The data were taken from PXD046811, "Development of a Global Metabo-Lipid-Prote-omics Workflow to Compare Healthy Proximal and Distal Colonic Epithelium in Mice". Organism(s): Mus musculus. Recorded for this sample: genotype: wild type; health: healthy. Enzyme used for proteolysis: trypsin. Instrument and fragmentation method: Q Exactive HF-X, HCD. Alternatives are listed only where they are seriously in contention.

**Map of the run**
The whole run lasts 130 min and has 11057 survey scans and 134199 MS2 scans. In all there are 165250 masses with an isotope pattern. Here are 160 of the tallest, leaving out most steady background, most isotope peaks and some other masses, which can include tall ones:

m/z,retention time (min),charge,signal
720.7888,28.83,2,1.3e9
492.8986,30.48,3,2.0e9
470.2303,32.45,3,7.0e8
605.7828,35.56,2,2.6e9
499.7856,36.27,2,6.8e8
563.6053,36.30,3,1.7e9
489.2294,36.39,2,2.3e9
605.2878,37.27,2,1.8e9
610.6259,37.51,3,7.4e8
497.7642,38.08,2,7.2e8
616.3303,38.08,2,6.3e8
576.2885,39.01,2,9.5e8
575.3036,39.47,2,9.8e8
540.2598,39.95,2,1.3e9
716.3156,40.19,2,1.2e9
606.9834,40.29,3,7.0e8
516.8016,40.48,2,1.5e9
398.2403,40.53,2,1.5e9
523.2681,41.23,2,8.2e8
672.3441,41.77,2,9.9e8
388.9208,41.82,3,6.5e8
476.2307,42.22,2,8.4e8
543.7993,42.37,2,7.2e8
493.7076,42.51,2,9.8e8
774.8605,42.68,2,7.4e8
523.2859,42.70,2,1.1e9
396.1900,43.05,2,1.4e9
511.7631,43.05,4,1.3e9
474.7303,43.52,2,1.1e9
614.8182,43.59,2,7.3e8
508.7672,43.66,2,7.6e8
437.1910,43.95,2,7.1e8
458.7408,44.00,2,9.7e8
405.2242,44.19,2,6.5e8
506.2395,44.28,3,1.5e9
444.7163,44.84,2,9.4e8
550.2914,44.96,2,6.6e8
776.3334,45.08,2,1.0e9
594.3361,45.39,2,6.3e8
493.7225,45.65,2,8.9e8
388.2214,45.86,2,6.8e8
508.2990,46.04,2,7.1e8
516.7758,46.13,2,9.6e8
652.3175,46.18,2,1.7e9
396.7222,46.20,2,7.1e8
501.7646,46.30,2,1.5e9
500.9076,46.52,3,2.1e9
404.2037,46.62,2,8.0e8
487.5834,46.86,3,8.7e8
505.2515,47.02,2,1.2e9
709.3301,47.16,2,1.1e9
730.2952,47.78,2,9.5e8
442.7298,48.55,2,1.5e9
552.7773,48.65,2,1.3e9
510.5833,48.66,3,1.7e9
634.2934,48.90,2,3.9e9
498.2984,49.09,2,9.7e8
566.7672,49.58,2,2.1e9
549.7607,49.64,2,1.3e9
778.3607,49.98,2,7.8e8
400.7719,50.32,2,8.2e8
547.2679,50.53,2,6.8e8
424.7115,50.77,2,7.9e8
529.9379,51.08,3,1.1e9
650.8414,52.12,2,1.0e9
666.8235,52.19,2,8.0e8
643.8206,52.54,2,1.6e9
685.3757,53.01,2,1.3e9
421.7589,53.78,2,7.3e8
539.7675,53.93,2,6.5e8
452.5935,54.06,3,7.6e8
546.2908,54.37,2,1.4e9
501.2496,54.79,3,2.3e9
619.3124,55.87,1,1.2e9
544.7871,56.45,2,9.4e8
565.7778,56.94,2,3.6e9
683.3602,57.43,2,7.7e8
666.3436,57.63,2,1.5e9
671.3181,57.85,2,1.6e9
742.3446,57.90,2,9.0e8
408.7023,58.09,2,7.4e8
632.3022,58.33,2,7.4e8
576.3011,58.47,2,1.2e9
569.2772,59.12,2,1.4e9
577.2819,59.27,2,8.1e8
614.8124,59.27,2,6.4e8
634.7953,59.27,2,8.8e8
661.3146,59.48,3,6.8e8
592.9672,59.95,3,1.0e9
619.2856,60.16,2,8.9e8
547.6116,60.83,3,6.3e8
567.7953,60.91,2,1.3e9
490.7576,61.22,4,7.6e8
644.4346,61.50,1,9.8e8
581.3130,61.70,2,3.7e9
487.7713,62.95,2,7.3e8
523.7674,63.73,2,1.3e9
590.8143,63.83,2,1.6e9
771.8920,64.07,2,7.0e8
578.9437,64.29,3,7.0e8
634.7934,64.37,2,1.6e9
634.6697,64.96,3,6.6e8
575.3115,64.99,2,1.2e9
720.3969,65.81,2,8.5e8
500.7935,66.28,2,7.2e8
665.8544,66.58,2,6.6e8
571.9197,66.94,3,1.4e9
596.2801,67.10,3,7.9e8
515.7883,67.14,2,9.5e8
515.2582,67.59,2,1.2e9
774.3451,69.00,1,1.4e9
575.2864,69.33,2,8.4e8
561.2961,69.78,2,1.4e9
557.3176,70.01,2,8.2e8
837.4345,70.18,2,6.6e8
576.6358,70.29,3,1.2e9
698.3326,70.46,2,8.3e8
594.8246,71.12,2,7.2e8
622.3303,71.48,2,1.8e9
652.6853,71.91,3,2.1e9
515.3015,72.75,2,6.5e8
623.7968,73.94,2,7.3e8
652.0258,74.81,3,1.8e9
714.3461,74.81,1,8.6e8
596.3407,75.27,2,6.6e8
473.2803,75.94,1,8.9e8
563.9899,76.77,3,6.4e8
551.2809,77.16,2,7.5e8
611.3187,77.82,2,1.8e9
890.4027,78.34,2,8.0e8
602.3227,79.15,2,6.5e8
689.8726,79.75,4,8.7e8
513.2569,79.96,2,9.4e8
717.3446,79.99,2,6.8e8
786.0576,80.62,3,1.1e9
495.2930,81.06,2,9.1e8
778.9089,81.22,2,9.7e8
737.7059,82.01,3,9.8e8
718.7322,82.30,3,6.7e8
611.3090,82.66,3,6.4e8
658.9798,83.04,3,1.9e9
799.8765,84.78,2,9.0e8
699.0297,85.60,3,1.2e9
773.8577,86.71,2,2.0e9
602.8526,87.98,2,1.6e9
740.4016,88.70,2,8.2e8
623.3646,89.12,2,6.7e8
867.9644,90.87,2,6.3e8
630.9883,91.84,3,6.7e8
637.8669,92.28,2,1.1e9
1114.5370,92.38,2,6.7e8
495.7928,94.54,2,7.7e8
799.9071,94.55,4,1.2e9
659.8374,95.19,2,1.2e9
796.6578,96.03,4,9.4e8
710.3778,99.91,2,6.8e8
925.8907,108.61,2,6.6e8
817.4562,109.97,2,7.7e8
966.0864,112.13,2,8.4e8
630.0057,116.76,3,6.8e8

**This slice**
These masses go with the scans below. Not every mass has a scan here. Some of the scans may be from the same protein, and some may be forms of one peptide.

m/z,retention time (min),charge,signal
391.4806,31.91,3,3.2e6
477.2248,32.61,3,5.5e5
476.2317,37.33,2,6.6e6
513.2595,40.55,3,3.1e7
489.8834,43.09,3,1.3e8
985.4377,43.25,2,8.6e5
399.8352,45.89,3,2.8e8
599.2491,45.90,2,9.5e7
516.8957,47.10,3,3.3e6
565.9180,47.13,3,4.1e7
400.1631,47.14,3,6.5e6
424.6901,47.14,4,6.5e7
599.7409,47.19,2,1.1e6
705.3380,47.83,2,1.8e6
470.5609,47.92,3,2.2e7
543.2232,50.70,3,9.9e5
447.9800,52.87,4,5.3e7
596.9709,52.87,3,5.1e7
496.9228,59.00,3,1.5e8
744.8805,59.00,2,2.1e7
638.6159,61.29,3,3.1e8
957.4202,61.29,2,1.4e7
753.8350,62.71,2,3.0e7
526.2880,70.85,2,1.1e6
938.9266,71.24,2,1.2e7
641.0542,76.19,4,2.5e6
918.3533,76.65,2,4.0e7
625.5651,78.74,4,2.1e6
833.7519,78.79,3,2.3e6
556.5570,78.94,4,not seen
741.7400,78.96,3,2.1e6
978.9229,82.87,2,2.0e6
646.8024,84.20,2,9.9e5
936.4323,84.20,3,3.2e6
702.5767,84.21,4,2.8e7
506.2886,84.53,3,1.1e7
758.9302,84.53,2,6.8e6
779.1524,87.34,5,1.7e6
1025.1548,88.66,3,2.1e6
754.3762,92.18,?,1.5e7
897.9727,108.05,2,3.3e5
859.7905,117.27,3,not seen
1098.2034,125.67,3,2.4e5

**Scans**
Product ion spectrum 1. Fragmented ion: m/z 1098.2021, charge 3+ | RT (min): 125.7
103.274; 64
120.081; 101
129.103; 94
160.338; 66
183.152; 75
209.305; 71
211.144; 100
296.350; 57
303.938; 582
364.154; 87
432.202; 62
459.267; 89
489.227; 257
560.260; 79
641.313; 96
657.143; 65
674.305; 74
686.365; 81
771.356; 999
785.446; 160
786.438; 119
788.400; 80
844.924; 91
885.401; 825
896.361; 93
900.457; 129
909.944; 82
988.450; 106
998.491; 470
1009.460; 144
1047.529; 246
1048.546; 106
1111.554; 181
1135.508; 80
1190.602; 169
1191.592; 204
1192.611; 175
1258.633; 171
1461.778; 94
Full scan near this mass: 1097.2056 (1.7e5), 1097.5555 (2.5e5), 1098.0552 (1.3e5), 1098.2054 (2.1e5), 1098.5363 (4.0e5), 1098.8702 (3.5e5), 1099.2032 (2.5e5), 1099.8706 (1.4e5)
Candidate: DKLDTLVDFPISDLDMSEFLINPNAGPC[+57.0215]R
Posterior probability: 0.99
Source protein: Ubiquitin carboxyl-terminal hydrolase 15 (Usp15, Q8R5H1)
Fragment annotation:
- 120.081: Imm-F
- 211.144: int PI
- 432.202: y3
- 489.227: y4
- 560.260: y5
- 641.313: int PISDLD
- 674.305: y6
- 686.365: b6
- 771.356: y7
- 785.446: b7
- 885.401: y8
- 900.457: b8
- 909.944: b16²⁺
- 998.491: y9
- 1009.460: b18-NH3²⁺
- 1047.529: b9
- 1111.554: y10
- 1258.633: y11

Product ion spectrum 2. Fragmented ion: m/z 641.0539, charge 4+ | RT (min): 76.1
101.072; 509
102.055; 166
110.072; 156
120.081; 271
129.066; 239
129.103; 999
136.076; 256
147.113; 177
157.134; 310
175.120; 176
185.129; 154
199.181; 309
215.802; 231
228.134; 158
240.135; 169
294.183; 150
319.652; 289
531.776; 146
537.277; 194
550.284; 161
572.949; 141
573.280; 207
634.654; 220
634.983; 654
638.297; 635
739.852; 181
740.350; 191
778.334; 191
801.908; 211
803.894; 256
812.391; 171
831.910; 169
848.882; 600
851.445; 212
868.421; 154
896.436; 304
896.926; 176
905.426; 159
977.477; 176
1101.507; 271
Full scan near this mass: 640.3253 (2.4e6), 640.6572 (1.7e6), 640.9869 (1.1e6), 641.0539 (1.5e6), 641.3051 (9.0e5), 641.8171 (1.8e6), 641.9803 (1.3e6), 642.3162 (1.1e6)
Candidate: GASSVHC[+57.0215]QSLNKWEPELPSC[+57.0215]FK
Posterior probability: 0.60
Source protein: Complement component receptor 1-like protein (Cr1l, Q64735), if the peptide is right
Fragment annotation:
- 101.072: a2
- 102.055: Imm-E
- 110.072: Imm-H
- 120.081: Imm-F
- 129.066: b2
- 129.103: y1-H2O
- 147.113: y1
- 294.183: y2
- 319.652: y5²⁺
- 638.297: y5
- 977.477: y8

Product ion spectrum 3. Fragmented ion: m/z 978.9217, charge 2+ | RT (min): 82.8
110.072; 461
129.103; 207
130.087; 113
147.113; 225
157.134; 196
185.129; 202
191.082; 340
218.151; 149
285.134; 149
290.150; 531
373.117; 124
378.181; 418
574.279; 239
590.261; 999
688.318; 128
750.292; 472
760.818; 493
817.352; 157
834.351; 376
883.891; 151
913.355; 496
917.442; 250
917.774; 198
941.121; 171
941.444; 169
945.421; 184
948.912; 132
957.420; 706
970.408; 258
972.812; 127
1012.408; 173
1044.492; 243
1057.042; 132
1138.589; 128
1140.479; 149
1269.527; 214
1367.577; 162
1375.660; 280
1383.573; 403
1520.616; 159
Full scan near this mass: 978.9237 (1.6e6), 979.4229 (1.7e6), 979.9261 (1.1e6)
Candidate: [+43.0058]-FVFHNEQVYC[+57.0215]PDC[+57.0215]AK
Posterior probability: 0.85
Source protein: Four and a half LIM domains protein 1 (Fhl1, P97447)
Fragment annotation:
- 110.072: Imm-H
- 129.103: y1-H2O
- 130.087: y1-NH3
- 147.113: y1
- 191.082: b1
- 218.151: y2
- 285.134: int FH
- 290.150: b2
- 373.117: int C[+57.0215]PD
- 378.181: y3
- 574.279: b4
- 590.261: y5
- 688.318: b5
- 750.292: y6
- 760.818: y12²⁺
- 834.351: y13²⁺
- 883.891: y14²⁺
- 913.355: y7
- 945.421: b7
- 970.408: p-NH3²⁺
- 1044.492: b8
- 1140.479: y9
- 1269.527: y10
- 1367.577: b10
- 1383.573: y11
- 1520.616: y12

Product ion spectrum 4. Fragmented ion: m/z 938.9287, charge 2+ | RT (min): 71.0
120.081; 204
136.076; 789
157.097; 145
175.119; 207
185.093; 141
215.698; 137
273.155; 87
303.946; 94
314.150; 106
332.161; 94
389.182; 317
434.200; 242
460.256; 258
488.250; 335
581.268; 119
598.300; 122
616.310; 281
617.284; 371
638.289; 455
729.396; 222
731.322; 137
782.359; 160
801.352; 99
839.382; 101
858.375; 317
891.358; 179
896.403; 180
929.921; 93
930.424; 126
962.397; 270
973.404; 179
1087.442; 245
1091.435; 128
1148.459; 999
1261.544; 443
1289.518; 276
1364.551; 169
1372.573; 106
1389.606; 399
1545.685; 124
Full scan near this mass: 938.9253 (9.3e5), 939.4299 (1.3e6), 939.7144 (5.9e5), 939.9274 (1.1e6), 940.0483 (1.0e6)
Candidate: SPFGVQIGEAC[+57.0215]NPNAC[+57.0215]R
Posterior probability: 0.99
Source protein: Filamin-B (Flnb, Q80X90)
Fragment annotation:
- 120.081: Imm-F
- 157.097: a2
- 175.119: y1
- 185.093: b2
- 314.150: b3-H2O
- 332.161: b3
- 389.182: b4
- 460.256: a5
- 488.250: b5
- 598.300: b6-H2O
- 616.310: b6
- 617.284: y5
- 729.396: b7
- 731.322: y6
- 891.358: y7
- 929.921: p-H2O²⁺
- 930.424: p-H2O²⁺ iso1
- 962.397: y8
- 1091.435: y9
- 1148.459: y10
- 1261.544: y11
- 1372.573: y12-NH3
- 1389.606: y12
- 1545.685: y14
Probable second peptide in the scan: RGAYGGGYGGYDDYGGYNDGYGFGSDR (3+), giving y4 434.200, y5 581.268, y6 638.289, b8 782.359, y7 801.352, b9 839.382, y8 858.375, b10 896.403, y9 973.404, y10 1087.442, b13 1289.518, y13 1364.551

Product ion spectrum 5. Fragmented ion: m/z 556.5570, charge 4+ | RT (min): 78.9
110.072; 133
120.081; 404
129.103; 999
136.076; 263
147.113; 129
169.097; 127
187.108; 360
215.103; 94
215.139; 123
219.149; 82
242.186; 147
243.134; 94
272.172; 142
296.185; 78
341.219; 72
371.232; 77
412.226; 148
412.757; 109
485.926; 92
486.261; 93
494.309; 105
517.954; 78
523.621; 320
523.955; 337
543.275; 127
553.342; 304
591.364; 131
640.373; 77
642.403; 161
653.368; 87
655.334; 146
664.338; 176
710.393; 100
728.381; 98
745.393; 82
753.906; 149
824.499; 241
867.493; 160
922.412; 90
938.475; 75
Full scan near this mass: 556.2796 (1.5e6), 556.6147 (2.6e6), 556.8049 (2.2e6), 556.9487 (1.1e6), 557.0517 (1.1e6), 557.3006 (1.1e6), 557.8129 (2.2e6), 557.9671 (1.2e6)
Candidate: DVYVDSKDPVPALPVKVEPR
Posterior probability: 0.90
Source protein: NADH dehydrogenase [ubiquinone] 1 alpha subcomplex assembly factor 4 (Ndufaf4, Q9D1H6)
Fragment annotation:
- 136.076: Imm-Y
- 187.108: a2
- 215.103: b2
- 272.172: y2
- 412.757: y7²⁺
- 553.342: y10²⁺
- 642.403: y12-H2O²⁺
- 824.499: y7
- 922.412: b8

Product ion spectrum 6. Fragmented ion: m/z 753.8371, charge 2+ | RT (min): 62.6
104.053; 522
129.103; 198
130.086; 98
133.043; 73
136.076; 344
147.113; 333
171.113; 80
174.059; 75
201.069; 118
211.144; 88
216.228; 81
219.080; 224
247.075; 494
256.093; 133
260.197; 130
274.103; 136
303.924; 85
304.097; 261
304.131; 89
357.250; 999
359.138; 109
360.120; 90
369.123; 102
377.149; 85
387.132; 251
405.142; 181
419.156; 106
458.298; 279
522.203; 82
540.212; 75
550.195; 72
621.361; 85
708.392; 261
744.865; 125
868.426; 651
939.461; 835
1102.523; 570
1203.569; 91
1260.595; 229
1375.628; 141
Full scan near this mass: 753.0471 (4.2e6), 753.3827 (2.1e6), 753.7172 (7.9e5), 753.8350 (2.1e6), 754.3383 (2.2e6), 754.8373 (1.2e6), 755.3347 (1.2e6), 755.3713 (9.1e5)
Candidate: MDGTYAC[+57.0215]SYTPLK
Posterior probability: 0.99
Source protein: Filamin-B (Flnb, Q80X90)
Fragment annotation:
- 104.053: Imm-M
- 129.103: y1-H2O
- 130.086: y1-NH3
- 133.043: Imm-C(cam)
- 136.076: Imm-Y
- 147.113: y1
- 211.144: int PL
- 219.080: a2
- 247.075: b2
- 256.093: int DGT-H2O
- 260.197: y2
- 274.103: int DGT
- 304.097: b3
- 357.250: y3
- 377.149: a4
- 387.132: b4-H2O
- 405.142: b4
- 458.298: y4
- 550.195: b5-H2O
- 621.361: y5
- 708.392: y6
- 868.426: y7
- 939.461: y8
- 1102.523: y9
- 1203.569: y10
- 1260.595: y11
- 1375.628: y12

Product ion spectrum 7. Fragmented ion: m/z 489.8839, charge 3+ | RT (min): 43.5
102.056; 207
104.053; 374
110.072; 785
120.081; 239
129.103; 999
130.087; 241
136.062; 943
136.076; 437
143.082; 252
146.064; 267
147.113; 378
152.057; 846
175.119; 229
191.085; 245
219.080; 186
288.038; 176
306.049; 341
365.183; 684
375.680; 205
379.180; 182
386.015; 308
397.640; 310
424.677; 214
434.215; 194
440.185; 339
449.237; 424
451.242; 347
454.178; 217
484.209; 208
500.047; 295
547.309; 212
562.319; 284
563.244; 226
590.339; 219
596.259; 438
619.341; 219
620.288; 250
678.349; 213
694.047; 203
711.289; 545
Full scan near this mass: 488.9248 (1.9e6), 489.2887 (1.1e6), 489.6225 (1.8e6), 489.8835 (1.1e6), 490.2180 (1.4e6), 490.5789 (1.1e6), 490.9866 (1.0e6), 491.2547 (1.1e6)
Candidate: NRYWHDNC[+57.0215]FR
Posterior probability: 0.99
Source protein: Four and a half LIM domains protein 1 (Fhl1, P97447)
Fragment annotation:
- 110.072: Imm-H
- 120.081: Imm-F
- 136.076: Imm-Y
- 175.119: y1
- 379.180: b5²⁺
- 424.677: y6²⁺
- 434.215: b3
- 484.209: p-NH3³⁺
- 596.259: y4
- 620.288: b4
- 711.289: y5

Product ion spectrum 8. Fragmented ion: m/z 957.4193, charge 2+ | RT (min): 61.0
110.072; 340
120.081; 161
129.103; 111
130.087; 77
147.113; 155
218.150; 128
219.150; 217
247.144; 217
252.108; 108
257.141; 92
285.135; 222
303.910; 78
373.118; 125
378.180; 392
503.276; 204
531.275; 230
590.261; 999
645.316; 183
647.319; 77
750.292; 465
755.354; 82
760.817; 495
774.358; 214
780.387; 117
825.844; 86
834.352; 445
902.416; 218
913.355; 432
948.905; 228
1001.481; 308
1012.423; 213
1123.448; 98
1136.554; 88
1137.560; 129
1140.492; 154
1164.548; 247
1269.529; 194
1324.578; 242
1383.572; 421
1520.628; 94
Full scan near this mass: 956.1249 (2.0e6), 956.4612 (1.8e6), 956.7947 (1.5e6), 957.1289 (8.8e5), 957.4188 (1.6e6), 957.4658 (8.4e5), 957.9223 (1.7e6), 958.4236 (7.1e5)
Against scan 3, the neutral mass is about 43.00 Da lighter. Shared peaks include scan 3's y6, y7, y9, y10, y11, y12, y12²⁺ and y13²⁺. Shifted by that mass: scan 3's b2 to 247.144, b4 to 531.275, b5 to 645.316, b7 to 902.416, b8 to 1001.481.
Candidate: FVFHNEQVYC[+57.0215]PDC[+57.0215]AK
Posterior probability: 0.99
Source protein: Four and a half LIM domains protein 1 (Fhl1, P97447)
Fragment annotation:
- 110.072: Imm-H
- 120.081: Imm-F
- 129.103: y1-H2O
- 130.087: y1-NH3
- 147.113: y1
- 218.150: y2
- 219.150: a2
- 247.144: b2
- 252.108: int HN
- 257.141: int FH-CO
- 285.135: int FH
- 373.118: int C[+57.0215]PD
- 378.180: y3
- 503.276: a4
- 531.275: b4
- 590.261: y5
- 645.316: b5
- 750.292: y6
- 760.817: y12²⁺
- 774.358: b6
- 825.844: y13-NH3²⁺
- 834.352: y13²⁺
- 902.416: b7
- 913.355: y7
- 948.905: p-NH3²⁺
- 1001.481: b8
- 1012.423: y8
- 1123.448: y9-NH3
- 1136.554: a9
- 1140.492: y9
- 1164.548: b9
- 1269.529: y10
- 1324.578: b10
- 1383.572: y11
- 1520.628: y12

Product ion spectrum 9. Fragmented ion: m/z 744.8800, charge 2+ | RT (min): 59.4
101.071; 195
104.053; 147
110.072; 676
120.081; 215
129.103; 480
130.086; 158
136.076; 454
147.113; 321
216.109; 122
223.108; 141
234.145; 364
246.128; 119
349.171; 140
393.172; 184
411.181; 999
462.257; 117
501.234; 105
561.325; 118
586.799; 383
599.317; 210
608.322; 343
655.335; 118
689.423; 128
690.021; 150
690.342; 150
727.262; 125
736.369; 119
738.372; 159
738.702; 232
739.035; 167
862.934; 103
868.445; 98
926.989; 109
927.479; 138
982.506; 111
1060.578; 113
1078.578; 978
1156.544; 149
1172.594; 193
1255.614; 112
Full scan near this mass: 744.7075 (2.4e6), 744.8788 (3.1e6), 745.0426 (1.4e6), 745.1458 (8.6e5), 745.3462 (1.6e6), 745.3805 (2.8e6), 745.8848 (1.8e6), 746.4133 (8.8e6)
Candidate: C[+57.0215]LHPLASETFVSK
Posterior probability: 0.99
Source protein: Four and a half LIM domains protein 1 (Fhl1, P97447)
Fragment annotation:
- 110.072: Imm-H
- 120.081: Imm-F
- 129.103: y1-H2O
- 130.086: y1-NH3
- 147.113: y1
- 234.145: y2
- 246.128: a2
- 393.172: b3-H2O
- 411.181: b3
- 599.317: y11-H2O²⁺
- 608.322: y11²⁺
- 736.369: p-NH3²⁺
- 868.445: y8
- 1078.578: y10
- 1156.544: b10
- 1255.614: b11

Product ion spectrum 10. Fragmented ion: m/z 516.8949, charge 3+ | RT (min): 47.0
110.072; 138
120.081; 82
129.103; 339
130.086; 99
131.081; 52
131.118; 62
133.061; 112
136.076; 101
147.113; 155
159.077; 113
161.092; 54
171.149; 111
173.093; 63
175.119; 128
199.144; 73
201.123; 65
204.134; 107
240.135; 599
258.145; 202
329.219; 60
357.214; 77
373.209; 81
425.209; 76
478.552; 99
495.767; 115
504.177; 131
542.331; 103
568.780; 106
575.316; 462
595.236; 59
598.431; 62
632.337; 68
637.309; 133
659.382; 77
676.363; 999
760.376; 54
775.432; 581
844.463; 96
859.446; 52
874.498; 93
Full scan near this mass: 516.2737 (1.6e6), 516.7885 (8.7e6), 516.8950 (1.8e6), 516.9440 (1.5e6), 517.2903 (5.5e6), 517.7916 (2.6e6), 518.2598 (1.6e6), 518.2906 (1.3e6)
Candidate: DC[+57.0215]HYC[+57.0215]RDPLQGK
Posterior probability: 0.90
Source protein: Four and a half LIM domains protein 1 (Fhl1, P97447)
Fragment annotation:
- 110.072: Imm-H
- 129.103: y1-H2O
- 130.086: y1-NH3
- 136.076: Imm-Y
- 147.113: y1
- 204.134: y2
- 425.209: y10³⁺
- 478.552: y11³⁺
- 504.177: b7²⁺
- 542.331: y5
- 568.780: y9²⁺
- 637.309: y10²⁺

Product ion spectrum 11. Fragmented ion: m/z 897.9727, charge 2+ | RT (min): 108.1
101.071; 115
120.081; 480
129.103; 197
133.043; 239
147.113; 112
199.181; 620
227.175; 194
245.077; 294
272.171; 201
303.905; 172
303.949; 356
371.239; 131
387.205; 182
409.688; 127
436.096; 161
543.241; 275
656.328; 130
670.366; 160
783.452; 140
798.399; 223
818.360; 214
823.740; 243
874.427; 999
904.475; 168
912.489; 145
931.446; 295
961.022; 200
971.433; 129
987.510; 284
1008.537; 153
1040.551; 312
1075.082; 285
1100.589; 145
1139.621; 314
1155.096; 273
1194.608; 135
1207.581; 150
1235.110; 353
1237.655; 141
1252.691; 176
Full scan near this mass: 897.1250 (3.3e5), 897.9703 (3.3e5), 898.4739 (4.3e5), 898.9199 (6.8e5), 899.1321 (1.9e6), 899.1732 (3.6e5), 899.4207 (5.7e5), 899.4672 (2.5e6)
Candidate: DEINALVQELGFYRK
Posterior probability: 0.99
Source protein: Selenoprotein M (Selenom, Q8VHC3)
Fragment annotation:
- 101.071: Imm-Q
- 120.081: Imm-F
- 129.103: y1-H2O
- 147.113: y1
- 245.077: b2
- 543.241: b5
- 656.328: b6
- 670.366: y5
- 783.452: y6
- 912.489: y7
- 1040.551: y8
- 1139.621: y9

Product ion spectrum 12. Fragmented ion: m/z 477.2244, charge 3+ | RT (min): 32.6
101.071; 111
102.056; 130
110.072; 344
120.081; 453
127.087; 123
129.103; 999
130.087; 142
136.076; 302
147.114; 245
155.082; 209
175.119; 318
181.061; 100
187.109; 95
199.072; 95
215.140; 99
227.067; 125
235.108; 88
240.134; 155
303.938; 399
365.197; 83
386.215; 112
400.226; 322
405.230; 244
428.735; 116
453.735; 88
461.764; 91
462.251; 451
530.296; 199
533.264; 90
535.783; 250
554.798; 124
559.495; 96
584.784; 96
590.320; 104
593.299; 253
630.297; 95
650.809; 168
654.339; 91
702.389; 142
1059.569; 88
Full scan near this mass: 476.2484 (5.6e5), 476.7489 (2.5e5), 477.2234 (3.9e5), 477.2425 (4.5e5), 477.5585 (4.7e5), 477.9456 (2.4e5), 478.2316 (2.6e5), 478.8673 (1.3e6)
Candidate: EDDFNNRLNHR
Posterior probability: 0.99
Source protein: Mitochondrial disaggregase (Clpb, Q60649)
Fragment annotation:
- 102.056: a1
- 110.072: Imm-H
- 120.081: Imm-F
- 175.119: y1
- 227.067: b2-H2O
- 405.230: y6²⁺
- 453.735: y7-NH3²⁺
- 462.251: y7²⁺
- 535.783: y8²⁺
- 584.784: y9-NH3²⁺
- 593.299: y9²⁺
- 650.809: y10²⁺

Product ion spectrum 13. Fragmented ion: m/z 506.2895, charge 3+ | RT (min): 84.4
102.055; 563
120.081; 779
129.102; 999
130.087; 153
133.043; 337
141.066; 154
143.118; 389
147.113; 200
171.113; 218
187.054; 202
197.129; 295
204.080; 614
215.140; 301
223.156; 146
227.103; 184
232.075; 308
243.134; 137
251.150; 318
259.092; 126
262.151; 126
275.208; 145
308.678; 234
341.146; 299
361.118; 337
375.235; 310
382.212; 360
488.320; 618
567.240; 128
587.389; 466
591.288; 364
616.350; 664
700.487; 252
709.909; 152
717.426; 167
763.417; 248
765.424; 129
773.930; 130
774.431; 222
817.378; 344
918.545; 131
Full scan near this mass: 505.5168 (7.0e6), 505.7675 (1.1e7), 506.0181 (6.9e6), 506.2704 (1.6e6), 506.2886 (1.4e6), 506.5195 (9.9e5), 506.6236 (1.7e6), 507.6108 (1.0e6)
Candidate: HLPGADPELVLLSR
Posterior probability: 0.99
Source protein: Selenoprotein M (Selenom, Q8VHC3)
Fragment annotation:
- 102.055: Imm-E
- 223.156: a2
- 251.150: b2
- 262.151: y2
- 341.146: int PGAD
- 375.235: y3
- 488.320: y4
- 567.240: int PGADPE
- 587.389: y5
- 591.288: b6
- 817.378: b8

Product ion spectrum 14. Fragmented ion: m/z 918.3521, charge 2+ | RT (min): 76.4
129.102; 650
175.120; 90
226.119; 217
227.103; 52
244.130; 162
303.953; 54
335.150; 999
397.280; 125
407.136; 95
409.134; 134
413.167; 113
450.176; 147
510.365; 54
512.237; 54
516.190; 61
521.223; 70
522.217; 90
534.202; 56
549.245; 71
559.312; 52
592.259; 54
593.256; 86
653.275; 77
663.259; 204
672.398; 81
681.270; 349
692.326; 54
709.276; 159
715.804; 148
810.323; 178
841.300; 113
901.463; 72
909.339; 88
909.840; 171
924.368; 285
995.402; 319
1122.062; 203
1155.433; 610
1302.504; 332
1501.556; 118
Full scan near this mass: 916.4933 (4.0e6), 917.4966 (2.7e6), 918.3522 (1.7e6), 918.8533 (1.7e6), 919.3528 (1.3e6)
Candidate: C[+39.9949]FDKFC[+57.0215]ANTC[+57.0215]VDC[+57.0215]R
Posterior probability: 0.70
Source protein: Four and a half LIM domains protein 1 (Fhl1, P97447), if the peptide is right
Fragment annotation:
- 175.120: y1
- 244.130: int DK
- 335.150: y2
- 450.176: y3
- 516.190: b4-H2O
- 534.202: b4
- 549.245: y4
- 653.275: a5
- 663.259: b5-H2O
- 681.270: b5
- 709.276: y5
- 715.804: y11²⁺
- 810.323: y6
- 841.300: b6
- 909.339: p-H2O²⁺
- 909.840: p-NH3²⁺
- 924.368: y7
- 995.402: y8
- 1155.433: y9
- 1302.504: y10
- 1501.556: b12

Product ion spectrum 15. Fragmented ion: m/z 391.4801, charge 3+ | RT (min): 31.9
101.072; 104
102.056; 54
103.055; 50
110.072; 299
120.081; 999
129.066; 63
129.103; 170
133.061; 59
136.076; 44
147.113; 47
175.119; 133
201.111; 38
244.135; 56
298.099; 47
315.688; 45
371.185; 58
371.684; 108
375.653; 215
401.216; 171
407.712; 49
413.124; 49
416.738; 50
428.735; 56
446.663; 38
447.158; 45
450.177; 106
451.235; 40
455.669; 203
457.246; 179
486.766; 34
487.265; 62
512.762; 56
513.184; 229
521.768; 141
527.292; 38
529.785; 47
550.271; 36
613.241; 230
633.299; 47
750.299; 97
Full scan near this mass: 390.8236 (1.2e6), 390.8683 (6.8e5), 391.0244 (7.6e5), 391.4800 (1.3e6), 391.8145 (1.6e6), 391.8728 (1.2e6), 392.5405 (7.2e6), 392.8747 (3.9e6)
Candidate: FDC[+57.0215]HYC[+57.0215]RD
Posterior probability: 0.99
Source protein: Four and a half LIM domains protein 1 (Fhl1, P97447)
Fragment annotation:
- 110.072: Imm-H
- 120.081: Imm-F
- 136.076: Imm-Y
- 298.099: int C[+57.0215]H
- 375.653: y5²⁺
- 413.124: int DC[+57.0215]H
- 446.663: y6-H2O²⁺
- 447.158: y6-NH3²⁺
- 450.177: y3
- 455.669: y6²⁺
- 513.184: y7²⁺
- 613.241: y4
- 750.299: y5

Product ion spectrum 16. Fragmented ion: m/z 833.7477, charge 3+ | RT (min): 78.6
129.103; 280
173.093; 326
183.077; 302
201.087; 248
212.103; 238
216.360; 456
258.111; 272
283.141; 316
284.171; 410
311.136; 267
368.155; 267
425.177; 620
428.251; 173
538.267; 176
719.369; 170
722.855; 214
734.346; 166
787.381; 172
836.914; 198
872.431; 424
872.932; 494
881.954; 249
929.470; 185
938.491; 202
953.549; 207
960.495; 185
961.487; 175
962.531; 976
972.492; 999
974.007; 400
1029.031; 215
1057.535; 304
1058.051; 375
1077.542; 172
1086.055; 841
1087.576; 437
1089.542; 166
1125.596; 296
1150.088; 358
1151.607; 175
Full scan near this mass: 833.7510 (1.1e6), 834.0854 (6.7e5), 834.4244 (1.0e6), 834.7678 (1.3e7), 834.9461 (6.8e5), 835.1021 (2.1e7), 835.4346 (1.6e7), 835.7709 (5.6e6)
Candidate: EAGAGGLSIAVEGPSKAEITFDDHK
Posterior probability: 0.99
Source protein: Filamin-B (Flnb, Q80X90)
Fragment annotation:
- 129.103: y1-H2O
- 173.093: a2
- 183.077: b2-H2O
- 201.087: b2
- 258.111: b3
- 284.171: y2
- 311.136: b4-H2O
- 368.155: b5-H2O
- 425.177: b6-H2O
- 722.855: y13²⁺
- 787.381: y14²⁺
- 836.914: y15²⁺
- 872.431: y16²⁺
- 872.932: y16²⁺ iso1
- 972.492: y18²⁺
- 1029.031: y19²⁺
- 1057.535: y20²⁺
- 1077.542: y21-NH3²⁺
- 1086.055: y21²⁺
- 1150.088: y23²⁺

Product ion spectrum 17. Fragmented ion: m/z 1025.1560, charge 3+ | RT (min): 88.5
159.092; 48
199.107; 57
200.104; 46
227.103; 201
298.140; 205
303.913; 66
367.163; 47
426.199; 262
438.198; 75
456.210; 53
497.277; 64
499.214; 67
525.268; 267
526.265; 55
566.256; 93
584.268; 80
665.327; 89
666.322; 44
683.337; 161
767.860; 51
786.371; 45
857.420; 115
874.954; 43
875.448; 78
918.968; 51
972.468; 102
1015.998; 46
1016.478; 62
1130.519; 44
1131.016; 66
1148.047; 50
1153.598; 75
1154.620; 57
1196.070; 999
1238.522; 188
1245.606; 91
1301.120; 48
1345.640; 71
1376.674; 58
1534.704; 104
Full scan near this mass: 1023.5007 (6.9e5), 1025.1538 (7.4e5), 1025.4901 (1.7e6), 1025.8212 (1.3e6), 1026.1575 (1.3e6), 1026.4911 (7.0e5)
Candidate: SAPEAQVPPEYLWAPAKPPEEASEHDDL
Posterior probability: 0.60
Source protein: Selenoprotein M (Selenom, Q8VHC3), if the peptide is right
Fragment annotation:
- 159.092: Imm-W
- 199.107: int PE-CO
- 200.104: int AQ
- 227.103: int PE
- 298.140: int APE
- 367.163: b4-H2O
- 426.199: int PEAQ
- 438.198: b5-H2O
- 456.210: b5
- 499.214: y4
- 525.268: int PEAQV
- 566.256: b6-H2O
- 584.268: b6
- 665.327: b7-H2O
- 683.337: b7
- 767.860: y14²⁺
- 972.468: y26³⁺
- 1196.070: y21²⁺
- 1238.522: y11
- 1245.606: y22²⁺
- 1301.120: y23-NH3²⁺
- 1534.704: y14

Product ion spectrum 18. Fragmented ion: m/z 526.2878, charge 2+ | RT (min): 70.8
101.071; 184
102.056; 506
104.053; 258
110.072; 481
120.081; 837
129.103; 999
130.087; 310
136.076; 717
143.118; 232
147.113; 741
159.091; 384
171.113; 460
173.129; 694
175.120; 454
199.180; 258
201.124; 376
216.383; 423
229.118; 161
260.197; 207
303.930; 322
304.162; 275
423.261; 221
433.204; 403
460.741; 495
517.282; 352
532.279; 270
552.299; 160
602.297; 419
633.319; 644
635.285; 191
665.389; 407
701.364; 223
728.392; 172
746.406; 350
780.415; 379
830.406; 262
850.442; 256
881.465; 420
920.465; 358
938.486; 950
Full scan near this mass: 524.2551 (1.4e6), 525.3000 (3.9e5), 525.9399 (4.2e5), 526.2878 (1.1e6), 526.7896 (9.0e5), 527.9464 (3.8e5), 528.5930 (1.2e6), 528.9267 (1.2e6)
Candidate: LGTDLEYLK
Posterior probability: 0.99
Source protein: UDP-N-acetylglucosamine--peptide N-acetylglucosaminyltransferase 110 kDa subunit (Ogt, Q8CGY8)
Fragment annotation:
- 102.056: Imm-E
- 129.103: y1-H2O
- 130.087: y1-NH3
- 136.076: Imm-Y
- 143.118: a2
- 147.113: y1
- 171.113: b2
- 260.197: y2
- 423.261: y3
- 460.741: y8-H2O²⁺
- 517.282: p-H2O²⁺
- 552.299: y4
- 665.389: y5
- 780.415: y6
- 881.465: y7
- 920.465: y8-H2O
- 938.486: y8

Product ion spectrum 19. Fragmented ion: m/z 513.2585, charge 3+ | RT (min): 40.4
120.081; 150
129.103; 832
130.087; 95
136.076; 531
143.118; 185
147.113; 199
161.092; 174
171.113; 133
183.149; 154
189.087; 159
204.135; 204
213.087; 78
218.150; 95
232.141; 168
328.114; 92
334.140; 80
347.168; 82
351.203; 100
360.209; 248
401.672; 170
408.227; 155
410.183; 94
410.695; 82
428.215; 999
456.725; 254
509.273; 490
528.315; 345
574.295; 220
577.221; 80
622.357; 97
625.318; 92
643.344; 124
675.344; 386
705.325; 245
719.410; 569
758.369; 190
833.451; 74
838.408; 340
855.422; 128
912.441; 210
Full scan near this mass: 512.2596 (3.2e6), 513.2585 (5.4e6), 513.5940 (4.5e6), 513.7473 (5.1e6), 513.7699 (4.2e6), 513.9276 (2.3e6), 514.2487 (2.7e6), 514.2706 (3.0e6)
Candidate: KC[+57.0215]AGC[+57.0215]KNPITGFGK
Posterior probability: 0.99
Source protein: Four and a half LIM domains protein 1 (Fhl1, P97447)
Fragment annotation:
- 120.081: Imm-F
- 129.103: y1-H2O
- 130.087: y1-NH3
- 147.113: y1
- 204.135: y2
- 351.203: y3
- 360.209: y7²⁺
- 401.672: b7-NH3²⁺
- 408.227: y4
- 410.183: b7²⁺
- 509.273: y5
- 577.221: b5
- 622.357: y6
- 625.318: y12²⁺
- 705.325: b6
- 719.410: y7
- 833.451: y8
Probable second peptide in the scan: LGPDDPNVAK (2+), giving b2 171.113, y2 218.150, y5 528.315, y6 643.344, y7 758.369, y8 855.422, y9 912.441

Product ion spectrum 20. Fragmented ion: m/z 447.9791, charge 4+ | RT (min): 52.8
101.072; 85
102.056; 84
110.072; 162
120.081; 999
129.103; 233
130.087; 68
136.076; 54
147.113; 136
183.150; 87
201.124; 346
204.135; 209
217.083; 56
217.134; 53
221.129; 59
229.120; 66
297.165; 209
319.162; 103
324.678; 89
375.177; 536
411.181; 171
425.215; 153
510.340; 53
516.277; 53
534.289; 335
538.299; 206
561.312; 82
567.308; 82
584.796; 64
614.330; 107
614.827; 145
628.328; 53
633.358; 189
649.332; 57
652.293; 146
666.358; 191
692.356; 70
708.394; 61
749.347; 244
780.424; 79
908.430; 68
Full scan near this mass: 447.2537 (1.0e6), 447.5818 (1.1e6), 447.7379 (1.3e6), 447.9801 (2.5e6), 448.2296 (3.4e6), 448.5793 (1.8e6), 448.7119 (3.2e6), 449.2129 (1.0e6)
Against scan 9, the neutral mass is about 300.14 Da heavier. Recurring here: that scan's b3 and y1. Moved by the same mass: scan 9's y2 to 534.289 (y5 here).
Candidate: C[+57.0215]LHPLASETFVSKDGK
Posterior probability: 0.99
Source protein: Four and a half LIM domains protein 1 (Fhl1, P97447)
Fragment annotation:
- 102.056: Imm-E
- 110.072: Imm-H
- 120.081: Imm-F
- 129.103: y1-H2O
- 130.087: y1-NH3
- 147.113: y1
- 204.135: y2
- 217.083: int SE
- 319.162: y3
- 411.181: b3
- 516.277: y5-H2O
- 534.289: y5
- 584.796: y11²⁺
- 633.358: y6
- 692.356: b6
- 780.424: y7
- 908.430: b8

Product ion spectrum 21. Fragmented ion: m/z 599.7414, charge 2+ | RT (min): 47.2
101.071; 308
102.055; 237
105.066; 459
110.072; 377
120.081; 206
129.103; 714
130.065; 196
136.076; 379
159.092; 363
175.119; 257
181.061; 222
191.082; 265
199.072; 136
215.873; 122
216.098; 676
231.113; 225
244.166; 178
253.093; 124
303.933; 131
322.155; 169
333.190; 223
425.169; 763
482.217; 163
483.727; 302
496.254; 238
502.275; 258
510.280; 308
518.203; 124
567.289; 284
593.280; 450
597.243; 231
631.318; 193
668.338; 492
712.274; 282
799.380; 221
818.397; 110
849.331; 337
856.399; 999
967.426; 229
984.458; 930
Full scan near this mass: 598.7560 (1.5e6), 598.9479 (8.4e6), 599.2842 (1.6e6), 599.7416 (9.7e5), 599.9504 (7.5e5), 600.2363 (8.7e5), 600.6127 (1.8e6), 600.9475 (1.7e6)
Candidate: YWHDN[+0.9840]C[+57.0215]FR
Posterior probability: 0.99
Source protein: Four and a half LIM domains protein 1 (Fhl1, P97447)
Fragment annotation:
- 110.072: Imm-H
- 120.081: Imm-F
- 136.076: Imm-Y
- 159.092: Imm-W
- 175.119: y1
- 322.155: a2
- 425.169: y6²⁺
- 482.217: y3
- 518.203: y7²⁺
- 597.243: y4
- 712.274: y5
- 849.331: y6

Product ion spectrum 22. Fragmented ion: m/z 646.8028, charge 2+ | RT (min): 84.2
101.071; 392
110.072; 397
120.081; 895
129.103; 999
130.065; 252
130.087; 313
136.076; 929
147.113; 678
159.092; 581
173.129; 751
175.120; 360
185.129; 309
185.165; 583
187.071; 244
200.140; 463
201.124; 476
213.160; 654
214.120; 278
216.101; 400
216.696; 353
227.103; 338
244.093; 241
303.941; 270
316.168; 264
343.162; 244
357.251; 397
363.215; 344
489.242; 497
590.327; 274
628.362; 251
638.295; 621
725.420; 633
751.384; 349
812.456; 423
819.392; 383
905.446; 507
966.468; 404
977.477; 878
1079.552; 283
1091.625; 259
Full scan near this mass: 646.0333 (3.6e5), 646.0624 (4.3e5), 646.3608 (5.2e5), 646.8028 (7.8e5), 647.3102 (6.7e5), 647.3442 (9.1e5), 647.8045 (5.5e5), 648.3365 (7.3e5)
Candidate: WEPELPSC[+57.0215]FK
Posterior probability: 0.90
Source protein: Complement component receptor 1-like protein (Cr1l, Q64735)
Fragment annotation:
- 120.081: Imm-F
- 129.103: y1-H2O
- 130.087: y1-NH3
- 147.113: y1
- 159.092: Imm-W
- 489.242: y8²⁺
- 638.295: y5
- 751.384: y6
- 977.477: y8

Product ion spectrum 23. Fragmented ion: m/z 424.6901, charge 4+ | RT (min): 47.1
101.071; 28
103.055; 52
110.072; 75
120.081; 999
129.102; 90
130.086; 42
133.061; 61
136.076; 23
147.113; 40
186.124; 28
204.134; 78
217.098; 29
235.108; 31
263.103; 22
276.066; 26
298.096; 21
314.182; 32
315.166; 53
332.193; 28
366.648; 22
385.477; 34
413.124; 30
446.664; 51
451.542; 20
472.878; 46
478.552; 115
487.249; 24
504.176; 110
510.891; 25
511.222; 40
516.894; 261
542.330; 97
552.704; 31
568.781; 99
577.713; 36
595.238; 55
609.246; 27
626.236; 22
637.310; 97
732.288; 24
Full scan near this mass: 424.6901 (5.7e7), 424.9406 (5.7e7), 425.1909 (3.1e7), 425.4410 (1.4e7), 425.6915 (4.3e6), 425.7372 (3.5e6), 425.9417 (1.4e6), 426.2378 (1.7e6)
Relative to scan 10, the neutral mass is about 147.07 Da heavier. Shared peaks include that scan's y1, y2, y5, y9²⁺, y10²⁺ and y11³⁺. Moved by the same mass, divided by the ion's charge: that scan's b7²⁺ to 577.713 (b8²⁺ here).
Candidate: FDC[+57.0215]HYC[+57.0215]RDPLQGK
Posterior probability: 0.99
Source protein: Four and a half LIM domains protein 1 (Fhl1, P97447)
Fragment annotation:
- 101.071: Imm-Q
- 110.072: Imm-H
- 120.081: Imm-F
- 129.102: y1-H2O
- 130.086: y1-NH3
- 136.076: Imm-Y
- 147.113: y1
- 186.124: y2-H2O
- 204.134: y2
- 235.108: a2
- 263.103: b2
- 276.066: int DC[+57.0215]
- 298.096: int C[+57.0215]H
- 314.182: y3-H2O
- 315.166: y3-NH3
- 332.193: y3
- 385.477: b8³⁺
- 413.124: int DC[+57.0215]H
- 478.552: y11³⁺
- 487.249: y8²⁺
- 516.894: y12³⁺
- 542.330: y5
- 568.781: y9²⁺
- 577.713: b8²⁺
- 626.236: b9²⁺
- 637.310: y10²⁺

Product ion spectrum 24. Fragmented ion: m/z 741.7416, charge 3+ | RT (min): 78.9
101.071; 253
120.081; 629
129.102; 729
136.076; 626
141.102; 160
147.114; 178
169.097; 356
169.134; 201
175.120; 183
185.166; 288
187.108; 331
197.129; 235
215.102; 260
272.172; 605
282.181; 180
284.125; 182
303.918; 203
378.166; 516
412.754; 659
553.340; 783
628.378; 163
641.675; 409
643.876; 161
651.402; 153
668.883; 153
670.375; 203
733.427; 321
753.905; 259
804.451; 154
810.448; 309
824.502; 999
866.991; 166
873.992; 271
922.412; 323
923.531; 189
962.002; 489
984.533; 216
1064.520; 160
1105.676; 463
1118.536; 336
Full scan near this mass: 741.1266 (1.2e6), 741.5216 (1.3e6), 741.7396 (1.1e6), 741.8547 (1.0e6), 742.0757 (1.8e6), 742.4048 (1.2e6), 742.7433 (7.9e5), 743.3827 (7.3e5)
Same neutral mass as scan 5, in a different charge state and at about the same time. Shared peaks include scan 5's b2, b8, y2, y7, y7²⁺ and y10²⁺.
Candidate: DVYVDSKDPVPALPVKVEPR
Posterior probability: 0.90
Source protein: NADH dehydrogenase [ubiquinone] 1 alpha subcomplex assembly factor 4 (Ndufaf4, Q9D1H6)
Fragment annotation:
- 136.076: Imm-Y
- 141.102: int PA-CO
- 169.097: int PA
- 169.134: int PV-CO
- 175.120: y1
- 187.108: a2
- 197.129: int PV
- 215.102: b2
- 272.172: y2
- 282.181: int PAL
- 378.166: b3
- 412.754: y7²⁺
- 553.340: y10²⁺
- 628.378: y5
- 651.402: y12²⁺
- 670.375: y18³⁺
- 824.502: y7
- 873.992: y16²⁺
- 922.412: b8
- 923.531: y17²⁺
- 1105.676: y10
- 1118.536: b10

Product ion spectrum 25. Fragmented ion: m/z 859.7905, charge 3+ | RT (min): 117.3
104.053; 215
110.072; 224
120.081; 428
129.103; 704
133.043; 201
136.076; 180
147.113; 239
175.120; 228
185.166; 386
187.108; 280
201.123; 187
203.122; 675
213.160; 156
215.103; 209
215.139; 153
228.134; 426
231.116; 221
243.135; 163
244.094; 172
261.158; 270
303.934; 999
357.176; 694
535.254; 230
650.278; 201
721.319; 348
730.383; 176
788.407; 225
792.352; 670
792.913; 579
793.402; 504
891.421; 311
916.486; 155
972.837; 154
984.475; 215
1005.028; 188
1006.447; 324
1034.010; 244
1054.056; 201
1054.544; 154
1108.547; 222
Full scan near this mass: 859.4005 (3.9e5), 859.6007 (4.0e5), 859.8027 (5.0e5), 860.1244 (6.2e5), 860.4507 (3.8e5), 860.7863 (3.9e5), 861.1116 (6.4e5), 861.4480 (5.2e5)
Candidate: INEIVYFLPFC[+57.0215]HSELIQLVNK picked at isotope +1
Posterior probability: 0.55
Alternatives: INEIVYFLPFC[+57.0215]HSELIQ[+0.9840]LVNK (prob. 0.10); INEIVYFLPFC[+57.0215]HSELIQLVN[+0.9840]K (prob. 0.10)
Source protein: Mitochondrial disaggregase (Clpb, Q60649), if the peptide is right
Fragment annotation (best match):
- 110.072: Imm-H
- 120.081: Imm-F
- 129.103: y1-H2O
- 133.043: Imm-C(cam)
- 136.076: Imm-Y
- 147.113: y1
- 228.134: b2
- 261.158: y2
- 357.176: b3
- 792.913: y13²⁺
- 1054.056: y17²⁺

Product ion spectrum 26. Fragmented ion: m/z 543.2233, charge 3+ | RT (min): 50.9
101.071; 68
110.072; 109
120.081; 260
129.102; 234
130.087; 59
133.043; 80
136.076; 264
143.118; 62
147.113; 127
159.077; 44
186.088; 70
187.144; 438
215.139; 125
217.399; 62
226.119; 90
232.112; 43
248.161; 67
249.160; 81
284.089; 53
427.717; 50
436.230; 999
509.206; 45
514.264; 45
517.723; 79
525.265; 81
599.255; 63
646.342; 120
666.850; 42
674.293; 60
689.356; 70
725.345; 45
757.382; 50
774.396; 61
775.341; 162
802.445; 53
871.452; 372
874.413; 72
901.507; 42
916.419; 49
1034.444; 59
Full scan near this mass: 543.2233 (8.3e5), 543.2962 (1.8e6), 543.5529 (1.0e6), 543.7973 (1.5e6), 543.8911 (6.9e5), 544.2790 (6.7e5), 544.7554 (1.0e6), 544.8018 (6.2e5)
Candidate: GED[-18.0106]FYC[+57.0215]VTC[+57.0215]HETK
Posterior probability: 0.55
Alternatives: GE[-18.0106]DFYC[+57.0215]VTC[+57.0215]HETK (prob. 0.35)
These differ only in where the modification sits.
Source protein: Four and a half LIM domains protein 1 (Fhl1, P97447)
Fragment annotation (best match):
- 110.072: Imm-H
- 120.081: Imm-F
- 129.102: y1-H2O
- 130.087: y1-NH3
- 133.043: Imm-C(cam)
- 136.076: Imm-Y
- 147.113: y1
- 159.077: a2
- 248.161: y2
- 284.089: b3
- 509.206: y8-NH3²⁺
- 514.264: y4
- 517.723: y8²⁺
- 599.255: y9²⁺
- 674.293: y5
- 775.341: y6
- 874.413: y7
- 1034.444: y8

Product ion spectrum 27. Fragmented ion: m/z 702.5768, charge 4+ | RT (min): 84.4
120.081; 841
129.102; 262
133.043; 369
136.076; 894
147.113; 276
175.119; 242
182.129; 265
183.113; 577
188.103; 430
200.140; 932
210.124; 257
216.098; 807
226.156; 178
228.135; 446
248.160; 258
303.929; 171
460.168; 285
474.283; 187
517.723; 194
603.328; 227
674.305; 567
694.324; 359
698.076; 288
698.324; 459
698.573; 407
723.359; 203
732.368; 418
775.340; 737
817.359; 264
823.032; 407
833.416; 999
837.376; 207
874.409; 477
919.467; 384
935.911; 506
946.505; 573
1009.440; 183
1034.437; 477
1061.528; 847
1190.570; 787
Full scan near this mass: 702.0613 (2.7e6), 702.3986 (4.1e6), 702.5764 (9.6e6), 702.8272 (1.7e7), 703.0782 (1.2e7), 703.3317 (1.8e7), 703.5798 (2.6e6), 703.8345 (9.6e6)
Candidate: QVIGTGSFFPKGEDFYC[+57.0215]VTC[+57.0215]HETK
Posterior probability: 0.90
Source protein: Four and a half LIM domains protein 1 (Fhl1, P97447)
Fragment annotation:
- 120.081: Imm-F
- 129.102: y1-H2O
- 133.043: Imm-C(cam)
- 136.076: Imm-Y
- 147.113: y1
- 200.140: a2
- 210.124: b2-H2O
- 216.098: int GTG
- 226.156: int PK
- 228.135: b2
- 248.160: y2
- 517.723: y8²⁺
- 698.076: p-H2O⁴⁺
- 698.324: p-NH3⁴⁺
- 698.573: p-NH3⁴⁺ iso1
- 723.359: b14-H2O²⁺
- 732.368: b14²⁺
- 775.340: y6
- 823.032: y21³⁺
- 874.409: y7
- 919.467: b9-H2O
- 935.911: y15²⁺
- 1009.440: y16²⁺
- 1034.437: y8

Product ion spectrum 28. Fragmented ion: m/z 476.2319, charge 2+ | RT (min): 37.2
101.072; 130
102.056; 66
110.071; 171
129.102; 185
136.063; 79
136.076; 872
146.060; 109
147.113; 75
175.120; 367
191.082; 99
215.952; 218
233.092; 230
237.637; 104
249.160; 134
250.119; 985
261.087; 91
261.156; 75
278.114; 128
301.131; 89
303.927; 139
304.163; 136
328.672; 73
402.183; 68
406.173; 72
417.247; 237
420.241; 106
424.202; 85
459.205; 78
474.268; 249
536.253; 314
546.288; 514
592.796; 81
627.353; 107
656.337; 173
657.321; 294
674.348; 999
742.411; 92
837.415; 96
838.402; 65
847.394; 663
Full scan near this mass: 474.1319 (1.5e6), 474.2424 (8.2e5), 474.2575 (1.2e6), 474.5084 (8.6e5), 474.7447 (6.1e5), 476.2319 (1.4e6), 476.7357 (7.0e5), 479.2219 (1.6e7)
Candidate: NYQELER
Posterior probability: 0.99
Source protein: Selenoprotein M (Selenom, Q8VHC3)
Fragment annotation:
- 101.072: Imm-Q
- 102.056: Imm-E
- 136.076: Imm-Y
- 175.120: y1
- 250.119: a2
- 261.087: b2-NH3
- 278.114: b2
- 304.163: y2
- 328.672: y5-H2O²⁺
- 406.173: b3
- 417.247: y3
- 546.288: y4
- 656.337: y5-H2O
- 657.321: y5-NH3
- 674.348: y5
- 837.415: y6

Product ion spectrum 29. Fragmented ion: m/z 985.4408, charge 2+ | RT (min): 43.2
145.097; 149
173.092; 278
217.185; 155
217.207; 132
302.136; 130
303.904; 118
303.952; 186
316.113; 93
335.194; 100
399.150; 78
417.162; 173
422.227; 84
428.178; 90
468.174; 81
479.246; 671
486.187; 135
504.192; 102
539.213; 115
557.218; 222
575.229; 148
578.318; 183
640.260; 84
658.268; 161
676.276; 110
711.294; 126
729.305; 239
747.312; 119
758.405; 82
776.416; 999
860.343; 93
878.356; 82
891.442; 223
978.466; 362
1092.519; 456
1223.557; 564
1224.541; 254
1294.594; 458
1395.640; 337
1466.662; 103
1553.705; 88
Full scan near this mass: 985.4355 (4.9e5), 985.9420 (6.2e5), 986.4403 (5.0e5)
Candidate: TAEDSATAMNSDPTVGSSTK
Posterior probability: 0.99
Source protein: RNA-binding protein 47 (Rbm47, Q91WT8)
Fragment annotation:
- 145.097: a2
- 173.092: b2
- 302.136: b3
- 316.113: int AED
- 335.194: y3
- 399.150: b4-H2O
- 417.162: b4
- 422.227: y4
- 479.246: y5
- 486.187: b5-H2O
- 504.192: b5
- 557.218: b6-H2O
- 575.229: b6
- 578.318: y6
- 658.268: b7-H2O
- 676.276: b7
- 729.305: b8-H2O
- 747.312: b8
- 758.405: y8-H2O
- 776.416: y8
- 860.343: b9-H2O
- 878.356: b9
- 891.442: y9
- 978.466: y10
- 1092.519: y11
- 1223.557: y12
- 1294.594: y13
- 1395.640: y14
- 1466.662: y15
- 1553.705: y16

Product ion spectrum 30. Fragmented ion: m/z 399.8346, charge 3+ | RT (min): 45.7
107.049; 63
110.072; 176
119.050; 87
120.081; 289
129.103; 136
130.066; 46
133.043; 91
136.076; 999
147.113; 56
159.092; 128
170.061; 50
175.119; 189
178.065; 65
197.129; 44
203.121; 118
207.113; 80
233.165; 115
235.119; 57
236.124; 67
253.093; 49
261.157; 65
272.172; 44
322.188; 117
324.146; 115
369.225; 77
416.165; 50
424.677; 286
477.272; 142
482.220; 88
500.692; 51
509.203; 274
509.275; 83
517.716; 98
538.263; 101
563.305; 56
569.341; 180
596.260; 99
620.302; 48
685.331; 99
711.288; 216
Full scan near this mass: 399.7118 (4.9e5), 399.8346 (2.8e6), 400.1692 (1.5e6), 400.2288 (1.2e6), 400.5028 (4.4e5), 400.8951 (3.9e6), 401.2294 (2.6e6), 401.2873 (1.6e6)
Against scan 21, this peptide measures about 0.99 Da lighter. Recurring here: scan 21's y1 and y3. Shifted by that mass, divided by the ion's charge: scan 21's y4 to 596.260, y5 to 711.288, y6²⁺ to 424.677, y7²⁺ to 517.716.
Candidate: YWHDNC[+57.0215]FR
Posterior probability: 0.99
Source protein: Four and a half LIM domains protein 1 (Fhl1, P97447)
Fragment annotation:
- 110.072: Imm-H
- 120.081: Imm-F
- 133.043: Imm-C(cam)
- 136.076: Imm-Y
- 159.092: Imm-W
- 175.119: y1
- 253.093: int HD
- 322.188: y2
- 324.146: int WH
- 416.165: y6-NH3²⁺
- 424.677: y6²⁺
- 482.220: y3
- 509.203: y7-NH3²⁺
- 517.716: y7²⁺
- 596.260: y4
- 711.288: y5

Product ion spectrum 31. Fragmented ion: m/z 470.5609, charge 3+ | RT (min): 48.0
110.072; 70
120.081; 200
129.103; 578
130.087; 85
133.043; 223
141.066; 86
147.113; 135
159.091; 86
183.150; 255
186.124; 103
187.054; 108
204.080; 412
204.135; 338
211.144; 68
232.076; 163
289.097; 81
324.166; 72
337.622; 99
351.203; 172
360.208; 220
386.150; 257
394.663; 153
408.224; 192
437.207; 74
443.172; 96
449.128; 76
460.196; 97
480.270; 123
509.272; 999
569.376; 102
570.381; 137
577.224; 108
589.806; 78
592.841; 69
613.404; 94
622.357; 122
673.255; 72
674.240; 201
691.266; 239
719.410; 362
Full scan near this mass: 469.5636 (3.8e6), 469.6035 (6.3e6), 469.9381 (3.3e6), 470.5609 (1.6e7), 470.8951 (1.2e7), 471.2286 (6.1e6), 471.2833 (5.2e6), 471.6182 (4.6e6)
Relative to scan 19, this peptide measures about 128.09 Da lighter. The peaks in common include that scan's y1, y2, y3, y4, y5, y6, y7 and y7²⁺. Moved by the same mass: scan 19's b5 to 449.128 (b4 here), b6 to 577.224 (b5 here).
Candidate: C[+57.0215]AGC[+57.0215]KNPITGFGK
Posterior probability: 0.99
Source protein: Four and a half LIM domains protein 1 (Fhl1, P97447)
Fragment annotation:
- 120.081: Imm-F
- 129.103: y1-H2O
- 130.087: y1-NH3
- 133.043: a1
- 147.113: y1
- 183.150: int PI-CO
- 186.124: y2-H2O
- 204.080: a2
- 204.135: y2
- 211.144: int PI
- 232.076: b2
- 289.097: b3
- 337.622: b6-NH3²⁺
- 351.203: y3
- 360.208: y7²⁺
- 386.150: b7-NH3²⁺
- 394.663: b7²⁺
- 408.224: y4
- 449.128: b4
- 460.196: int GC[+57.0215]KN
- 509.272: y5
- 577.224: b5
- 589.806: y11²⁺
- 622.357: y6
- 673.255: b6-H2O
- 674.240: b6-NH3
- 691.266: b6
- 719.410: y7

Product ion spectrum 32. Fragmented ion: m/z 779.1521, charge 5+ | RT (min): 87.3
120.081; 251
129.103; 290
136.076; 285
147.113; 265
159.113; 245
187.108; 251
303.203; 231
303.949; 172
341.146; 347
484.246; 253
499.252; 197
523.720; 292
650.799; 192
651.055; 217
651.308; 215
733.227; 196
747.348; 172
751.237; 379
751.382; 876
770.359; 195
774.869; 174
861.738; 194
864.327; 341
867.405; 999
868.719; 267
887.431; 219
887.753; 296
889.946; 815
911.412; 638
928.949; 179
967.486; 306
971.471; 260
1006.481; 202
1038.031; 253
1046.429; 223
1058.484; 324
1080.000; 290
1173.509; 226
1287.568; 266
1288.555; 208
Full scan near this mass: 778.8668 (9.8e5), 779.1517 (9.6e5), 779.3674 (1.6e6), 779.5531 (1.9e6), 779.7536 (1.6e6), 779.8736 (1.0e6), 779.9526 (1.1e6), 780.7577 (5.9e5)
Candidate: C[+57.0215]EDC[+57.0215]SVLLSVEPTDQGC[+57.0215]YPLNDHLFC[+57.0215]KPC[+57.0215]HLK
Posterior probability: 0.60
Source protein: Filamin-binding LIM protein 1 (Fblim1, Q71FD7), if the peptide is right
Fragment annotation:
- 120.081: Imm-F
- 129.103: y1-H2O
- 136.076: Imm-Y
- 147.113: y1
- 733.227: b6-H2O
- 751.237: b6
- 864.327: b7
- 867.405: y21³⁺
- 889.946: y14²⁺
- 971.471: y15²⁺
- 1046.429: b9-H2O
- 1080.000: y17²⁺
Probable second peptide in the scan: VGINDFC[+57.0215]PM[+15.9949]GFGVK (2+), giving y3 303.203, b5 499.252, y7 751.382, y8 911.412, y9 1058.484, y10 1173.509

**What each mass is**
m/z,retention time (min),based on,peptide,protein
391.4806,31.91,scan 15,FDC[+57.0215]HYC[+57.0215]RD,Fhl1
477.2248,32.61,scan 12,EDDFNNRLNHR,Clpb
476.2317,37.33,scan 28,NYQELER,Selenom
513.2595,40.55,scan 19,KC[+57.0215]AGC[+57.0215]KNPITGFGK,Fhl1
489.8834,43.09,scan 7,NRYWHDNC[+57.0215]FR,Fhl1
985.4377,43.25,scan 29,TAEDSATAMNSDPTVGSSTK,Rbm47
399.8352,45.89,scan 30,YWHDNC[+57.0215]FR,Fhl1
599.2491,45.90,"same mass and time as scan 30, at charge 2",YWHDNC[+57.0215]FR,Fhl1
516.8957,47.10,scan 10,DC[+57.0215]HYC[+57.0215]RDPLQGK,Fhl1
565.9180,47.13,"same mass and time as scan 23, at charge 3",FDC[+57.0215]HYC[+57.0215]RDPLQGK,Fhl1
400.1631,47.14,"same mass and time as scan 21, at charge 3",YWHDN[+0.9840]C[+57.0215]FR,Fhl1
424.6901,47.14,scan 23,FDC[+57.0215]HYC[+57.0215]RDPLQGK,Fhl1
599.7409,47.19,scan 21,YWHDN[+0.9840]C[+57.0215]FR,Fhl1
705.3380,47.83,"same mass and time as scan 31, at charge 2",C[+57.0215]AGC[+57.0215]KNPITGFGK,Fhl1
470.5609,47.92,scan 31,C[+57.0215]AGC[+57.0215]KNPITGFGK,Fhl1
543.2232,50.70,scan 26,GED[-18.0106]FYC[+57.0215]VTC[+57.0215]HETK (site uncertain),Fhl1
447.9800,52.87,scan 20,C[+57.0215]LHPLASETFVSKDGK,Fhl1
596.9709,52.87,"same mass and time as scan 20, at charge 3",C[+57.0215]LHPLASETFVSKDGK,Fhl1
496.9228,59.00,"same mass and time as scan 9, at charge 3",C[+57.0215]LHPLASETFVSK,Fhl1
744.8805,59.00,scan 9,C[+57.0215]LHPLASETFVSK,Fhl1
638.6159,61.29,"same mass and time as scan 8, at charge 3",FVFHNEQVYC[+57.0215]PDC[+57.0215]AK,Fhl1
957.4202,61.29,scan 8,FVFHNEQVYC[+57.0215]PDC[+57.0215]AK,Fhl1
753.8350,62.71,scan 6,MDGTYAC[+57.0215]SYTPLK,Flnb
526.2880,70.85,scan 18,LGTDLEYLK,Ogt
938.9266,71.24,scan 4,SPFGVQIGEAC[+57.0215]NPNAC[+57.0215]R,Flnb
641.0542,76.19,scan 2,GASSVHC[+57.0215]QSLNKWEPELPSC[+57.0215]FK (uncertain),"Cr1l, if the peptide is right"
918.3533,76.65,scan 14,C[+39.9949]FDKFC[+57.0215]ANTC[+57.0215]VDC[+57.0215]R (uncertain),"Fhl1, if the peptide is right"
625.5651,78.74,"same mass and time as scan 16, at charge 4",EAGAGGLSIAVEGPSKAEITFDDHK,Flnb
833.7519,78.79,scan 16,EAGAGGLSIAVEGPSKAEITFDDHK,Flnb
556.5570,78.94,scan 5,DVYVDSKDPVPALPVKVEPR,Ndufaf4
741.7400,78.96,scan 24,DVYVDSKDPVPALPVKVEPR,Ndufaf4
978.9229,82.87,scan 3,[+43.0058]-FVFHNEQVYC[+57.0215]PDC[+57.0215]AK,Fhl1
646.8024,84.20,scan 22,WEPELPSC[+57.0215]FK,Cr1l
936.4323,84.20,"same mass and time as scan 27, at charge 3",QVIGTGSFFPKGEDFYC[+57.0215]VTC[+57.0215]HETK,Fhl1
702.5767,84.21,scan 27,QVIGTGSFFPKGEDFYC[+57.0215]VTC[+57.0215]HETK,Fhl1
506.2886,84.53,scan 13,HLPGADPELVLLSR,Selenom
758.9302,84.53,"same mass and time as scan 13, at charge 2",HLPGADPELVLLSR,Selenom
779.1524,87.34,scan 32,C[+57.0215]EDC[+57.0215]SVLLSVEPTDQGC[+57.0215]YPLNDHLFC[+57.0215]KPC[+57.0215]HLK (uncertain),"Fblim1, if the peptide is right"
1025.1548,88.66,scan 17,SAPEAQVPPEYLWAPAKPPEEASEHDDL (uncertain),"Selenom, if the peptide is right"
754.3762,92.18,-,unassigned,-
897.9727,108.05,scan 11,DEINALVQELGFYRK,Selenom
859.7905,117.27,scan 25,INEIVYFLPFC[+57.0215]HSELIQLVNK picked at isotope +1 (uncertain),"Clpb, if the peptide is right"
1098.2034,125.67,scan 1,DKLDTLVDFPISDLDMSEFLINPNAGPC[+57.0215]R,Usp15

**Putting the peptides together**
- Scans 3, 7, 8, 9, 10, 15, 19, 20, 21, 23, 26, 27, 30 and 31: 12 peptides of Four and a half LIM domains protein 1 (Fhl1, P97447). These scans cover residues 5-17, 58-67, 71-86, 134-157, 220-233 and 264-278 of its 280 residues. Scan 14 may belong here too.
- Scans 4, 6 and 16: 3 peptides of Filamin-B (Flnb, Q80X90). These scans cover residues 440-456, 700-712 and 2220-2244 of its 2602 residues.
- Scans 11, 13 and 28: 3 peptides of Selenoprotein M (Selenom, Q8VHC3). These scans cover residues 74-94 and 103-117 of its 145 residues. Scan 17 may belong here too.